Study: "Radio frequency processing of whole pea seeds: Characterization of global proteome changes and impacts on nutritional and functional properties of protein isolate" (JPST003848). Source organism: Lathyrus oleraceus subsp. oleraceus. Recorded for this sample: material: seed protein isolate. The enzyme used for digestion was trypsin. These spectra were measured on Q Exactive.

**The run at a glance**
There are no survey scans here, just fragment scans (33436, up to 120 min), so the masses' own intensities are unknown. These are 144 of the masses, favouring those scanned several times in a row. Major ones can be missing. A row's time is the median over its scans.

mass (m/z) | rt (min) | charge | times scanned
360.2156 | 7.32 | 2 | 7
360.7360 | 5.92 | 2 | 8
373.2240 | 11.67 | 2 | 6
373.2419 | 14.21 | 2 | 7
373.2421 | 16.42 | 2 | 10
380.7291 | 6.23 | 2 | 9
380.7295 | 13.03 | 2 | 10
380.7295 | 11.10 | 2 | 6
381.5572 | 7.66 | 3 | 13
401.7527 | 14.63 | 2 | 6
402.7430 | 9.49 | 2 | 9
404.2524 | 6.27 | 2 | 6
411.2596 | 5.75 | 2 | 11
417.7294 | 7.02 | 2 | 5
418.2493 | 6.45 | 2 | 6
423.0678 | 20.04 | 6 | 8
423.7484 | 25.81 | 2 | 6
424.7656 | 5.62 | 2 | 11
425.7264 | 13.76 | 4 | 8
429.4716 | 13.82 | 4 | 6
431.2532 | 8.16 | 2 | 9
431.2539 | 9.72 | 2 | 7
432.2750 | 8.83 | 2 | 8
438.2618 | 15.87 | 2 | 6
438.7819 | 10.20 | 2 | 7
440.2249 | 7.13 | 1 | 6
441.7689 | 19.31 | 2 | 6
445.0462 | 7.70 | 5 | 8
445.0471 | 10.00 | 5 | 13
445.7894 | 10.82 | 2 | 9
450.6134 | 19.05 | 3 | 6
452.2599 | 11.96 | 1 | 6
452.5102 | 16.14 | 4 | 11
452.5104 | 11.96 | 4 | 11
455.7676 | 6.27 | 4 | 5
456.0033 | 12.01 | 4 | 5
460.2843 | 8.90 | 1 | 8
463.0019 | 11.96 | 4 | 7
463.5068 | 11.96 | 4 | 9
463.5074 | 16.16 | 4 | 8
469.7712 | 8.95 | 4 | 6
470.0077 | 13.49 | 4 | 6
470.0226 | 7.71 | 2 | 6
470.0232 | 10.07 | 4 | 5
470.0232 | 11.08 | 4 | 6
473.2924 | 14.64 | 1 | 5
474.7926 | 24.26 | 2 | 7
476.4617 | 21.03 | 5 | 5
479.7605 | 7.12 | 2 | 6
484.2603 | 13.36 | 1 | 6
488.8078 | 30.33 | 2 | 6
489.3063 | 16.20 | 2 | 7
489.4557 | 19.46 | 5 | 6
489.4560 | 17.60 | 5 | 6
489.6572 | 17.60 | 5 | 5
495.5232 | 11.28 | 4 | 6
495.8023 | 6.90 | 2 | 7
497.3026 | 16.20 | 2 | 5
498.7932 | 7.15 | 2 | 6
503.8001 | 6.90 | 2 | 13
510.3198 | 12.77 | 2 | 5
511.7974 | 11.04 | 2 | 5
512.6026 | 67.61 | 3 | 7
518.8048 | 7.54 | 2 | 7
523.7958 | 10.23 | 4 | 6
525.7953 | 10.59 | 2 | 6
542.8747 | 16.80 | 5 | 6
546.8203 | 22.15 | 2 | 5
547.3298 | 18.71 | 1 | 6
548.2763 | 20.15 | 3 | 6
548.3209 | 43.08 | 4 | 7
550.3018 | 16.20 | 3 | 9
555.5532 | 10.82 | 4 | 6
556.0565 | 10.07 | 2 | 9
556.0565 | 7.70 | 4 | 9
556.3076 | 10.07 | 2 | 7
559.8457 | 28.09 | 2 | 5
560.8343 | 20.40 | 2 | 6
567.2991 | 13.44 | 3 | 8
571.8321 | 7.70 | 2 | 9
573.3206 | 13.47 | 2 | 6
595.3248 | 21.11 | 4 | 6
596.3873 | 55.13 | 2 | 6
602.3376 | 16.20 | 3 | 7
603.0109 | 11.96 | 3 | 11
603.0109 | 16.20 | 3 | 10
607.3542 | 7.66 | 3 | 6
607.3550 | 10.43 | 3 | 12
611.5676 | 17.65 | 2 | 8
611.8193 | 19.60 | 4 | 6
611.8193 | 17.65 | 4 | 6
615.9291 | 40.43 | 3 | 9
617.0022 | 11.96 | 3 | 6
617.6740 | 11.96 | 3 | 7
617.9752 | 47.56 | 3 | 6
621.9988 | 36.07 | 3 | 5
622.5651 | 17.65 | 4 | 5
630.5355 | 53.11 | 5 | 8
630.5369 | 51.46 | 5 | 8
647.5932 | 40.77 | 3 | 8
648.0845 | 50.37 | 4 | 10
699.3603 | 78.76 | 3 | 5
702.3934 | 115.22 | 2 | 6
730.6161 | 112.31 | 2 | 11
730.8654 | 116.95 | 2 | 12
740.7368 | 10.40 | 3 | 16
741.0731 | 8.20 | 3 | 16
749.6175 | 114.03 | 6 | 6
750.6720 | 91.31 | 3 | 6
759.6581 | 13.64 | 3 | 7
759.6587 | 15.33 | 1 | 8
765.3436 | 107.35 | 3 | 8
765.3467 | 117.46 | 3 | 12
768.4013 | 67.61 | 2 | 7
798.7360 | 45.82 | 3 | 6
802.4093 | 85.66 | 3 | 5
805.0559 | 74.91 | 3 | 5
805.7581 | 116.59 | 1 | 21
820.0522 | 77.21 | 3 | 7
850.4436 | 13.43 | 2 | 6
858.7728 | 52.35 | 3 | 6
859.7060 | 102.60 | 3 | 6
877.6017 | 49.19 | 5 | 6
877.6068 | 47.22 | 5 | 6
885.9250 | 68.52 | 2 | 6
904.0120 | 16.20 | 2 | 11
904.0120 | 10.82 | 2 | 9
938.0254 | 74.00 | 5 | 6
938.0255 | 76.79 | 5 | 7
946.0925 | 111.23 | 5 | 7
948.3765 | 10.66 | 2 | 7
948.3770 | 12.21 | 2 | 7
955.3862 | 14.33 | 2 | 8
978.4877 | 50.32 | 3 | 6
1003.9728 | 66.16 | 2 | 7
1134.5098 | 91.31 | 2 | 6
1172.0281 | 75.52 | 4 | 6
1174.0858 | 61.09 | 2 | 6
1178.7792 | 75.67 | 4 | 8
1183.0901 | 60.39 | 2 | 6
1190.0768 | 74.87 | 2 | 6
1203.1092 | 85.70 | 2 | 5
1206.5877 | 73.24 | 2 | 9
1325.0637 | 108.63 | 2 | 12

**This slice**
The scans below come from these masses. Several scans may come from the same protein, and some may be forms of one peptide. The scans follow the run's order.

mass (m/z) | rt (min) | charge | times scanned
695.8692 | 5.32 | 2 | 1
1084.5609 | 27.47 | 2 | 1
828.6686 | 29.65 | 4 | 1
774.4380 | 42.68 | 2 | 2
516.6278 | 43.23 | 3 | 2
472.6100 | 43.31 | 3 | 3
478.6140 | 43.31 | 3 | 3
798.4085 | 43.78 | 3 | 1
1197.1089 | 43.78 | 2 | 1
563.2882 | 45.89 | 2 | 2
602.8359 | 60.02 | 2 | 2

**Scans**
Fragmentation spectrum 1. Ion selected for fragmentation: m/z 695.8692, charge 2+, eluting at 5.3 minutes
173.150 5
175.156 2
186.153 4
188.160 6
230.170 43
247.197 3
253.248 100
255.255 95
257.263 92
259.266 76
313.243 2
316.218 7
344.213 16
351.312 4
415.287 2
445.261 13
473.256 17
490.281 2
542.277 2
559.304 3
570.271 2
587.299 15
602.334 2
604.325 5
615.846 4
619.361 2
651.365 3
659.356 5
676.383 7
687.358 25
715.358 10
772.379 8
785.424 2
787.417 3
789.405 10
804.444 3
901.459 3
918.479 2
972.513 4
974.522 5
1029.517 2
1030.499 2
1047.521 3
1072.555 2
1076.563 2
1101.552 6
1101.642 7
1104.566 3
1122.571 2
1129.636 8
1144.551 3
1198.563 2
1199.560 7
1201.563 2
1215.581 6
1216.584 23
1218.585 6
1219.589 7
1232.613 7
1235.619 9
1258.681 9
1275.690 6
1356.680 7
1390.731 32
Sequences that fit:
  [TMT6plex]-NENQGK[TMT6plex]EN (confidence 0.99)
From: Vicilin 47k (vc-2, D3VNE2)
Labelled peaks: 230.17 tag ion | 316.22 a(1) | 344.21 b(1) | 445.26 a(2) | 473.26 b(2) | 559.30 a(3) | 570.27 b(3)-NH3 | 587.30 b(3) | 602.33 y(3)-NH3 | 619.36 y(3) | 659.36 y(4)-NH3 | 676.38 y(4) | 687.36 p-NH3²⁺ | 715.36 b(4) | 772.38 b(5) | 787.42 y(5)-NH3 | 804.44 y(5) | 901.46 y(6)-NH3 | 918.48 y(6) | 1029.52 y(7)-H2O | 1030.50 y(7)-NH3 | 1047.52 y(7) | 1101.64 a(6) | 1129.64 b(6) | 1258.68 b(7) | 1390.73 p

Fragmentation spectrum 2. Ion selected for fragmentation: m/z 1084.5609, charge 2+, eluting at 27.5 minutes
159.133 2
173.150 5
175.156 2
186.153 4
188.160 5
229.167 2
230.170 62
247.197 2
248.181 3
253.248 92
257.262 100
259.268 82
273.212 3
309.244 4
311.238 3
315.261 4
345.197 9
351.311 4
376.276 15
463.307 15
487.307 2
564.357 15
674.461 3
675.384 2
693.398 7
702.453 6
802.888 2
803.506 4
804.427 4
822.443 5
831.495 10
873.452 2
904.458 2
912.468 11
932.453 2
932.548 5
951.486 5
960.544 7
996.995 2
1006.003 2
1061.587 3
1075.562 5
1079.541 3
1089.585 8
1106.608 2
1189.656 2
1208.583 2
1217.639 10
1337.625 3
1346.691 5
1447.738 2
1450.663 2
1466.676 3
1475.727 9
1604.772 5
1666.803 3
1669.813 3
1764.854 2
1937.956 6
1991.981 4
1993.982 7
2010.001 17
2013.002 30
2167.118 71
Sequences that fit:
  [TMT6plex]-DK[TMT6plex]EEEQEEETSK[TMT6plex] (confidence 0.99)
From: Vicilin 47k (vc-2, D3VNE2)
Labelled peaks: 230.17 tag ion | 345.20 b(1) | 376.28 y(1) | 463.31 y(2) | 564.36 y(3) | 674.46 a(2) | 675.38 y(4)-H2O | 693.40 y(4) | 702.45 b(2) | 802.89 b(9)²⁺ | 803.51 a(3) | 804.43 y(5)-H2O | 822.44 y(5) | 831.50 b(3) | 912.47 y(11)²⁺ | 932.55 a(4) | 951.49 y(6) | 960.54 b(4) | 1061.59 a(5) | 1075.56 p-H2O²⁺ | 1079.54 y(7) | 1089.59 b(5) | 1208.58 y(8) | 1217.64 b(6) | 1337.63 y(9) | 1346.69 b(7) | 1447.74 a(8) | 1466.68 y(10) | 1475.73 b(8) | 1604.77 b(9)

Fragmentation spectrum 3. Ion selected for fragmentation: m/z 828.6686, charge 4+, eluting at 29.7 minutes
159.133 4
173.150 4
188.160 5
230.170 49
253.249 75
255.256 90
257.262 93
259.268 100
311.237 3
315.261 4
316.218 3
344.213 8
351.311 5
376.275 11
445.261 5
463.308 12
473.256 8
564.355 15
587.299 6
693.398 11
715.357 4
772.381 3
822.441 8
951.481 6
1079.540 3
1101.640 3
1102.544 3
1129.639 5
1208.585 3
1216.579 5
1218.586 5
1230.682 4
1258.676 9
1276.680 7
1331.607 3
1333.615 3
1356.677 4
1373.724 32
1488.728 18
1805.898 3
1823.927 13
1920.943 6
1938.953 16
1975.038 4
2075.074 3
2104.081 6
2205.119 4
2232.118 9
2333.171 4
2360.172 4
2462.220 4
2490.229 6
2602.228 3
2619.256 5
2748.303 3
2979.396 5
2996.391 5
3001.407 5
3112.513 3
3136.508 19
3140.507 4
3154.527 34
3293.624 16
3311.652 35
Against scan 2, the neutral mass is about 1143.54 Da heavier. Shared peaks include scan 2's y(1), y(2), y(3), y(4), y(5), y(6), y(7) and y(8). Moved by the same mass: that scan's b(1) to 1488.73 (b(9) here), b(3) to 1975.04 (b(11) here), b(4) to 2104.08 (b(12) here), b(7) to 2490.23 (b(15) here), b(8) to 2619.26 (b(16) here).
Sequences that fit:
  [TMT6plex]-NENQGK[TMT6plex]EN[Deamidated]DK[TMT6plex]EEEQEEETSK[TMT6plex] (confidence 0.99)
From: Vicilin 47k (vc-2, D3VNE2)
Labelled peaks: 230.17 tag ion | 316.22 a(1) | 344.21 b(1) | 376.28 y(1) | 445.26 a(2) | 463.31 y(2) | 473.26 b(2) | 564.36 y(3) | 587.30 b(3) | 693.40 y(4) | 715.36 b(4) | 772.38 b(5) | 822.44 y(5) | 951.48 y(6) | 1079.54 y(7) | 1101.64 a(6) | 1129.64 b(6) | 1208.59 y(8) | 1230.68 a(7) | 1258.68 b(7) | 1356.68 b(8)-NH3 | 1488.73 b(9) | 1823.93 y(11) | 1920.94 y(12)-H2O | 1938.95 y(12) | 1975.04 b(11) | 2104.08 b(12) | 2462.22 a(15) | 2490.23 b(15) | 2602.23 b(16)-NH3 | 2619.26 b(16) | 2748.30 b(17) | 3311.65 p

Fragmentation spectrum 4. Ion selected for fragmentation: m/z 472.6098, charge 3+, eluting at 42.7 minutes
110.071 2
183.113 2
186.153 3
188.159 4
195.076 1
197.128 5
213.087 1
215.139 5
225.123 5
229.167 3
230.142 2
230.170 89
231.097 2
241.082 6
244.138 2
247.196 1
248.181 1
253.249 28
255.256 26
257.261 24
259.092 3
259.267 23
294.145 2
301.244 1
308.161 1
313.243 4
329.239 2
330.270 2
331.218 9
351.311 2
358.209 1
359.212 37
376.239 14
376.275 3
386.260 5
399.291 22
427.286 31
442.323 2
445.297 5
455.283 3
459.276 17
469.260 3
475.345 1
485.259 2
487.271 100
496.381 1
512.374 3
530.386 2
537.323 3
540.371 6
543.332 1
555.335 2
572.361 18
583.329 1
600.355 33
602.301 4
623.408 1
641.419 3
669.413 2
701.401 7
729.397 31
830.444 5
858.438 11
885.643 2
Sequences that fit:
  [TMT6plex]-EQIEELS[Dehydrated]K[TMT6plex] (confidence 0.90)
From: Vicilin 47k (vc-2, D3VNE2)
Labelled peaks: 183.11 internal-LS[Dehydrated] | 230.17 tag ion | 231.10 internal-EE-CO | 241.08 internal-EE-H2O | 259.09 internal-EE | 331.22 a(1) | 359.21 b(1) | 376.28 y(1) | 427.29 y(2)-H2O | 445.30 y(2) | 459.28 a(2) | 469.26 b(2)-H2O | 485.26 internal-IEEL | 487.27 b(2) | 540.37 y(3)-H2O | 572.36 a(3) | 583.33 b(3)-NH3 | 600.36 b(3) | 669.41 y(4)-H2O | 701.40 a(4) | 729.40 b(4) | 830.44 a(5) | 858.44 b(5)

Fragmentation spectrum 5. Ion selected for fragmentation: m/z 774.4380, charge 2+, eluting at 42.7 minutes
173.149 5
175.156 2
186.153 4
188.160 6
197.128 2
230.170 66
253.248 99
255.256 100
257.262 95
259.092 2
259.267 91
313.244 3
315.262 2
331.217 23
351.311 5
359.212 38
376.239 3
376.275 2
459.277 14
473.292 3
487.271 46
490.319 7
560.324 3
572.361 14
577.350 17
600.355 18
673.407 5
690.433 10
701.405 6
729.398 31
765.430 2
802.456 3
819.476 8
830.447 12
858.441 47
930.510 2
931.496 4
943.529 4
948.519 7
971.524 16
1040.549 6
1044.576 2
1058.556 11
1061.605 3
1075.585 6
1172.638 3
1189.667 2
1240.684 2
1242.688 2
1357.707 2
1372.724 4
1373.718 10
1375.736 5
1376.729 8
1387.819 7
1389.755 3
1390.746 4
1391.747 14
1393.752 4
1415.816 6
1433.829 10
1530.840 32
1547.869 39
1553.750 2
Compared with scan 4, this peptide measures about 132.05 Da heavier. Shared peaks include that scan's b(1), b(2), b(3), b(4) and b(5). Moved by the same mass: scan 4's y(2) to 577.35 (y(3) here).
Sequences that fit:
  [TMT6plex]-EQIEELSK[TMT6plex]N (confidence 0.99)
From: Vicilin 47k (vc-2, D3VNE2)
Labelled peaks: 230.17 tag ion | 331.22 a(1) | 359.21 b(1) | 459.28 a(2) | 473.29 y(2)-NH3 | 487.27 b(2) | 490.32 y(2) | 560.32 y(3)-NH3 | 572.36 a(3) | 577.35 y(3) | 600.36 b(3) | 673.41 y(4)-NH3 | 690.43 y(4) | 701.41 a(4) | 729.40 b(4) | 765.43 p-H2O²⁺ | 802.46 y(5)-NH3 | 819.48 y(5) | 830.45 a(5) | 858.44 b(5) | 930.51 y(6)-H2O | 931.50 y(6)-NH3 | 943.53 a(6) | 948.52 y(6) | 971.52 b(6) | 1040.55 b(7)-H2O | 1044.58 y(7)-NH3 | 1058.56 b(7) | 1061.61 y(7) | 1172.64 y(8)-NH3 | 1189.67 y(8) | 1387.82 a(8) | 1415.82 b(8) | 1547.87 p

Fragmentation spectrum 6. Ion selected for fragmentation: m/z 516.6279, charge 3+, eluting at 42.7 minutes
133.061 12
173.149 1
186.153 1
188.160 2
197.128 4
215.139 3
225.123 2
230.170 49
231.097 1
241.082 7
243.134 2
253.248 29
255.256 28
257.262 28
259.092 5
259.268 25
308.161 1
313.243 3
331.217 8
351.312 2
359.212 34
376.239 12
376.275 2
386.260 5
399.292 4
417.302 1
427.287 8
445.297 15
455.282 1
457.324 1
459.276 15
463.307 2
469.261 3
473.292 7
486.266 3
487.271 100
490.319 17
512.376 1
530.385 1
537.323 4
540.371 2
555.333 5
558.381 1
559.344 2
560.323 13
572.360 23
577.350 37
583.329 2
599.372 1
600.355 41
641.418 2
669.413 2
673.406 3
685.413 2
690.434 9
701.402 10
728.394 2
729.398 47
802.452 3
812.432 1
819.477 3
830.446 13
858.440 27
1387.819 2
The same neutral mass as scan 5, in a different charge state and at about the same time. The peaks in common include that scan's b(2), b(3), b(4), b(5), y(2), y(3), y(4) and y(5).
Sequences that fit:
  [TMT6plex]-EQIEELSK[TMT6plex]N (confidence 0.99)
From: Vicilin 47k (vc-2, D3VNE2)
Labelled peaks: 133.06 y(1) | 215.14 internal-IE-CO | 225.12 internal-IE-H2O | 230.17 tag ion | 231.10 internal-EE-CO | 241.08 internal-EE-H2O | 243.13 internal-IE | 259.09 internal-EE | 331.22 a(1) | 359.21 b(1) | 417.30 internal-SK[TMT6plex]-CO | 427.29 internal-SK[TMT6plex]-H2O | 445.30 internal-SK[TMT6plex] | 459.28 a(2) | 469.26 b(2)-H2O | 473.29 y(2)-NH3 | 487.27 b(2) | 490.32 y(2) | 540.37 internal-LSK[TMT6plex]-H2O | 558.38 internal-LSK[TMT6plex] | 559.34 y(3)-H2O | 560.32 y(3)-NH3 | 572.36 a(3) | 577.35 y(3) | 583.33 b(3)-NH3 | 600.36 b(3) | 673.41 y(4)-NH3 | 690.43 y(4) | 701.40 a(4) | 729.40 b(4) | 802.45 y(5)-NH3 | 819.48 y(5) | 830.45 a(5) | 858.44 b(5)

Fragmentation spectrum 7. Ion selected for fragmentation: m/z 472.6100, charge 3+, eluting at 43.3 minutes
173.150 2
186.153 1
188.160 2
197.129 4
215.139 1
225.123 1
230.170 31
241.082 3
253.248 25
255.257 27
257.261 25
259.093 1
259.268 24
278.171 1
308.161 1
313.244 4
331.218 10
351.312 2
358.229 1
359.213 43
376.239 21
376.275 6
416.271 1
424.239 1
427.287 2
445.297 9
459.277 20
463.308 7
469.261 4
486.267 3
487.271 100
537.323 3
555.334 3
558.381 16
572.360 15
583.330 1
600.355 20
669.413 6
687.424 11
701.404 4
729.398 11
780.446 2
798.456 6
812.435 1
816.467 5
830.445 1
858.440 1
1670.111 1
Same precursor as scan 4. Shared peaks include that scan's b(1), b(2), b(3), b(4), b(5), y(1) and y(2).
Sequences that fit:
  [TMT6plex]-EQIEELS[Dehydrated]K[TMT6plex] (confidence 0.90)
From: Vicilin 47k (vc-2, D3VNE2)
Labelled peaks: 230.17 tag ion | 241.08 internal-EE-H2O | 259.09 internal-EE | 331.22 a(1) | 359.21 b(1) | 376.28 y(1) | 427.29 y(2)-H2O | 445.30 y(2) | 459.28 a(2) | 469.26 b(2)-H2O | 487.27 b(2) | 558.38 y(3) | 572.36 a(3) | 583.33 b(3)-NH3 | 600.36 b(3) | 669.41 y(4)-H2O | 687.42 y(4) | 701.40 a(4) | 729.40 b(4) | 798.46 y(5)-H2O | 816.47 y(5) | 830.45 a(5) | 858.44 b(5)

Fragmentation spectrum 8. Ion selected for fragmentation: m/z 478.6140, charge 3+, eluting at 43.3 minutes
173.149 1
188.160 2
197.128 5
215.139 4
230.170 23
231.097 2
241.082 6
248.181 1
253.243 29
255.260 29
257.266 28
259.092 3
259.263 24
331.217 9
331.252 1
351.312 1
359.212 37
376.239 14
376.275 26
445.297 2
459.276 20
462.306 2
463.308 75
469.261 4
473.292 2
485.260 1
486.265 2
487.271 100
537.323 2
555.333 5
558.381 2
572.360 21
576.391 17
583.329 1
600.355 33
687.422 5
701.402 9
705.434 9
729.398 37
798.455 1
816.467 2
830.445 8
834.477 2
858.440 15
Relative to scan 7, the neutral mass is about 18.01 Da heavier. The peaks in common include that scan's b(1), b(2), b(3), b(4), b(5) and y(1). Shifted by that mass: scan 7's y(2) to 463.31, y(3) to 576.39, y(4) to 705.43, y(5) to 834.48.
Sequences that fit:
  [TMT6plex]-EQIEELSK[TMT6plex] (confidence 0.99)
From: Vicilin 47k (vc-2, D3VNE2)
Labelled peaks: 230.17 tag ion | 231.10 internal-EE-CO | 241.08 internal-EE-H2O | 259.09 internal-EE | 331.22 a(1) | 359.21 b(1) | 376.28 y(1) | 445.30 y(2)-H2O | 459.28 a(2) | 463.31 y(2) | 469.26 b(2)-H2O | 485.26 internal-IEEL | 487.27 b(2) | 558.38 y(3)-H2O | 572.36 a(3) | 576.39 y(3) | 583.33 b(3)-NH3 | 600.36 b(3) | 687.42 y(4)-H2O | 701.40 a(4) | 705.43 y(4) | 729.40 b(4) | 816.47 y(5)-H2O | 830.45 a(5) | 834.48 y(5) | 858.44 b(5)

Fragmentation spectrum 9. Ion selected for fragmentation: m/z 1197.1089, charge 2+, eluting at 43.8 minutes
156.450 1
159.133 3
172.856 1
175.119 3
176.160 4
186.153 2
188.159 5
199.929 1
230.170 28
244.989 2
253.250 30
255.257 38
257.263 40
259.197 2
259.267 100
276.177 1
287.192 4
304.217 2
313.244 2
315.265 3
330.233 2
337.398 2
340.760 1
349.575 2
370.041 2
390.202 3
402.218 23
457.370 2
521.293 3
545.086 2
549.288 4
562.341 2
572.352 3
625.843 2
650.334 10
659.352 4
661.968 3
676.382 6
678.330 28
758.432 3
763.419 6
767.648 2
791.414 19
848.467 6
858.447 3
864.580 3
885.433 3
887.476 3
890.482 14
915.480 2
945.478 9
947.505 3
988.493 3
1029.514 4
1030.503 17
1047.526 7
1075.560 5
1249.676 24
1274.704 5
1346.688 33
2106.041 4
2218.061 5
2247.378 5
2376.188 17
Compared with scan 1, this peptide measures about 1002.48 Da heavier. Shared peaks include scan 1's y(4) and y(7). Moved by the same mass: scan 1's b(1) to 1346.69 (b(10) here).
Sequences that fit:
  [TMT6plex]-GDFELVGQRN[Deamidated]ENQGK[TMT6plex]EN (confidence 0.90)
From: Vicilin 47k (vc-2, D3VNE2)
Labelled peaks: 230.17 tag ion | 259.20 a(1) | 287.19 b(1) | 390.20 internal-FEL | 402.22 b(2) | 521.29 a(3) | 549.29 b(3) | 650.33 a(4) | 659.35 y(4)-NH3 | 676.38 y(4) | 678.33 b(4) | 763.42 a(5) | 791.41 b(5) | 858.45 y(13)²⁺ | 890.48 b(6) | 947.51 b(7) | 1029.51 y(7)-H2O | 1030.50 y(7)-NH3 | 1047.53 y(7) | 1075.56 b(8) | 1346.69 b(10)

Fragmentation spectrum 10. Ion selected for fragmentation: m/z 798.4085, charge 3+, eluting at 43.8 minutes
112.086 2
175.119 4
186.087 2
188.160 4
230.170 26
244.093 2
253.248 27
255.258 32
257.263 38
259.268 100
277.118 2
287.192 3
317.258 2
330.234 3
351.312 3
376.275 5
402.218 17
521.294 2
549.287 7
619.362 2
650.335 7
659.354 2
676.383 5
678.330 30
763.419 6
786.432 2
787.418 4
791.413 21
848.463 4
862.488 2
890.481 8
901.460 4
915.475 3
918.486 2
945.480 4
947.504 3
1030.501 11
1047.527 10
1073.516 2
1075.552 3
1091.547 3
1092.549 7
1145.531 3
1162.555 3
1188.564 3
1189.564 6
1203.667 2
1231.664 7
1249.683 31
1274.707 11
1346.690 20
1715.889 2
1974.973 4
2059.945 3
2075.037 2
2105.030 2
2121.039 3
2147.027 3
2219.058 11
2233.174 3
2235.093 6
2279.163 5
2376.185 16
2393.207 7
The same neutral mass as scan 9, at another charge and at about the same time. Shared peaks include that scan's b(3), b(4), b(5), b(6), b(7), b(10), y(4) and y(7).
Sequences that fit:
  [TMT6plex]-GDFELVGQRN[Deamidated]ENQGK[TMT6plex]EN (confidence 0.99)
From: Vicilin 47k (vc-2, D3VNE2)
Labelled peaks: 112.09 imm R-NH3 | 230.17 tag ion | 244.09 y(2)-H2O | 287.19 b(1) | 402.22 b(2) | 521.29 a(3) | 549.29 b(3) | 619.36 y(3) | 650.34 a(4) | 659.35 y(4)-NH3 | 676.38 y(4) | 678.33 b(4) | 763.42 a(5) | 786.43 y(5)-H2O | 787.42 y(5)-NH3 | 791.41 b(5) | 862.49 a(6) | 890.48 b(6) | 901.46 y(6)-NH3 | 918.49 y(6) | 947.50 b(7) | 1030.50 y(7)-NH3 | 1047.53 y(7) | 1145.53 y(8)-NH3 | 1162.56 y(8) | 1203.67 a(9) | 1231.66 b(9) | 1346.69 b(10) | 1715.89 y(13) | 1974.97 y(15)-NH3 | 2393.21 p

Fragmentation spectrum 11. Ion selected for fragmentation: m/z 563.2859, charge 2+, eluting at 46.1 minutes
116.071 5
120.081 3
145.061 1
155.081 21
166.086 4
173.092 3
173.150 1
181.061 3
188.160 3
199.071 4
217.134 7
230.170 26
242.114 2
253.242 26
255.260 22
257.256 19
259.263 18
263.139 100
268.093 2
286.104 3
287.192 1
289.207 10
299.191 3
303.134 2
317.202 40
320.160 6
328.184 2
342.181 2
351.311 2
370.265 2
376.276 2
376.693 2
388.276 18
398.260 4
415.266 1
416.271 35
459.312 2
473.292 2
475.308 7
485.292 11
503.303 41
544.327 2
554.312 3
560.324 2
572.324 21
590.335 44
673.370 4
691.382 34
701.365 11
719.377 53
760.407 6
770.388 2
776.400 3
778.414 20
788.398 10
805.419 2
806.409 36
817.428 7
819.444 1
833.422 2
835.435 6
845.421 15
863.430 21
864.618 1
Sequences that fit:
  [TMT6plex]-SVSSESGPF (confidence 0.99)
From: Vicilin 47k (vc-2, D3VNE2)
Labelled peaks: 120.08 imm F | 145.06 internal-SG | 155.08 internal-GP | 166.09 y(1) | 230.17 tag ion | 242.11 internal-SGP | 263.14 y(2) | 289.21 a(1) | 317.20 b(1) | 320.16 y(3) | 388.28 a(2) | 398.26 b(2)-H2O | 416.27 b(2) | 475.31 a(3) | 485.29 b(3)-H2O | 503.30 b(3) | 572.32 b(4)-H2O | 590.34 b(4) | 691.38 a(5) | 701.37 b(5)-H2O | 719.38 b(5) | 778.41 a(6) | 788.40 b(6)-H2O | 806.41 b(6) | 835.44 a(7) | 845.42 b(7)-H2O | 863.43 b(7)

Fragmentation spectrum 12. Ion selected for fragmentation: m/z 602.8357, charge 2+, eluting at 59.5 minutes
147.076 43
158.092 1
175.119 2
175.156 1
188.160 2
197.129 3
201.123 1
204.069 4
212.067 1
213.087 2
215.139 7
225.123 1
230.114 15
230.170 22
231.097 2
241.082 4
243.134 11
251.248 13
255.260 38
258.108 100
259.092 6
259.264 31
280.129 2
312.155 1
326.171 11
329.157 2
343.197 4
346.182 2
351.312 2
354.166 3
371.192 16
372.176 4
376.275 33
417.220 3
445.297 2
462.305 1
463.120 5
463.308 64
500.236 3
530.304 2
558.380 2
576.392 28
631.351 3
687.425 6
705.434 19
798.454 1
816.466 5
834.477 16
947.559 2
Against scan 8, the neutral mass is about 229.16 Da lighter. Shared peaks include that scan's y(1), y(2), y(3), y(4) and y(5). Shifted by that mass: that scan's b(2) to 258.11, b(3) to 371.19, b(4) to 500.24.
Sequences that fit:
  EQIEELSK[TMT6plex] (confidence 0.99)
From: Vicilin 47k (vc-2, D3VNE2)
Labelled peaks: 201.12 internal-LS | 215.14 internal-IE-CO | 225.12 internal-IE-H2O | 230.11 a(2) | 230.17 tag ion | 231.10 internal-EE-CO | 241.08 b(2)-NH3 | 243.13 internal-IE | 258.11 b(2) | 259.09 internal-EE | 343.20 a(3) | 354.17 b(3)-NH3 | 371.19 b(3) | 372.18 internal-IEE | 376.28 y(1) | 445.30 y(2)-H2O | 463.31 y(2) | 500.24 b(4) | 558.38 y(3)-H2O | 576.39 y(3) | 687.43 y(4)-H2O | 705.43 y(4) | 816.47 y(5)-H2O | 834.48 y(5) | 947.56 y(6)

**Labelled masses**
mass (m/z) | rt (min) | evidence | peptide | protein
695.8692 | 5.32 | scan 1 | [TMT6plex]-NENQGK[TMT6plex]EN | vc-2
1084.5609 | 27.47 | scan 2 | [TMT6plex]-DK[TMT6plex]EEEQEEETSK[TMT6plex] | vc-2
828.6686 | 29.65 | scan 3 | [TMT6plex]-NENQGK[TMT6plex]EN[Deamidated]DK[TMT6plex]EEEQEEETSK[TMT6plex] | vc-2
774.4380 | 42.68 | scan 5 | [TMT6plex]-EQIEELSK[TMT6plex]N | vc-2
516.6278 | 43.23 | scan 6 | [TMT6plex]-EQIEELSK[TMT6plex]N | vc-2
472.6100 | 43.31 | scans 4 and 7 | [TMT6plex]-EQIEELS[Dehydrated]K[TMT6plex] | vc-2
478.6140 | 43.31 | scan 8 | [TMT6plex]-EQIEELSK[TMT6plex] | vc-2
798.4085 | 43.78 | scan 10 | [TMT6plex]-GDFELVGQRN[Deamidated]ENQGK[TMT6plex]EN | vc-2
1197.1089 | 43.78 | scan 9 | [TMT6plex]-GDFELVGQRN[Deamidated]ENQGK[TMT6plex]EN | vc-2
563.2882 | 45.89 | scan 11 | [TMT6plex]-SVSSESGPF | vc-2
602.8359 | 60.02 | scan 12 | EQIEELSK[TMT6plex] | vc-2

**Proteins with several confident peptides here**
- Scans 1, 2, 3, 4, 5, 6, 7, 8, 9, 10, 11 and 12: 7 peptides of Vicilin 47k (vc-2, D3VNE2). These scans cover residues 226-234, 242-250 and 314-342 of its 438 residues.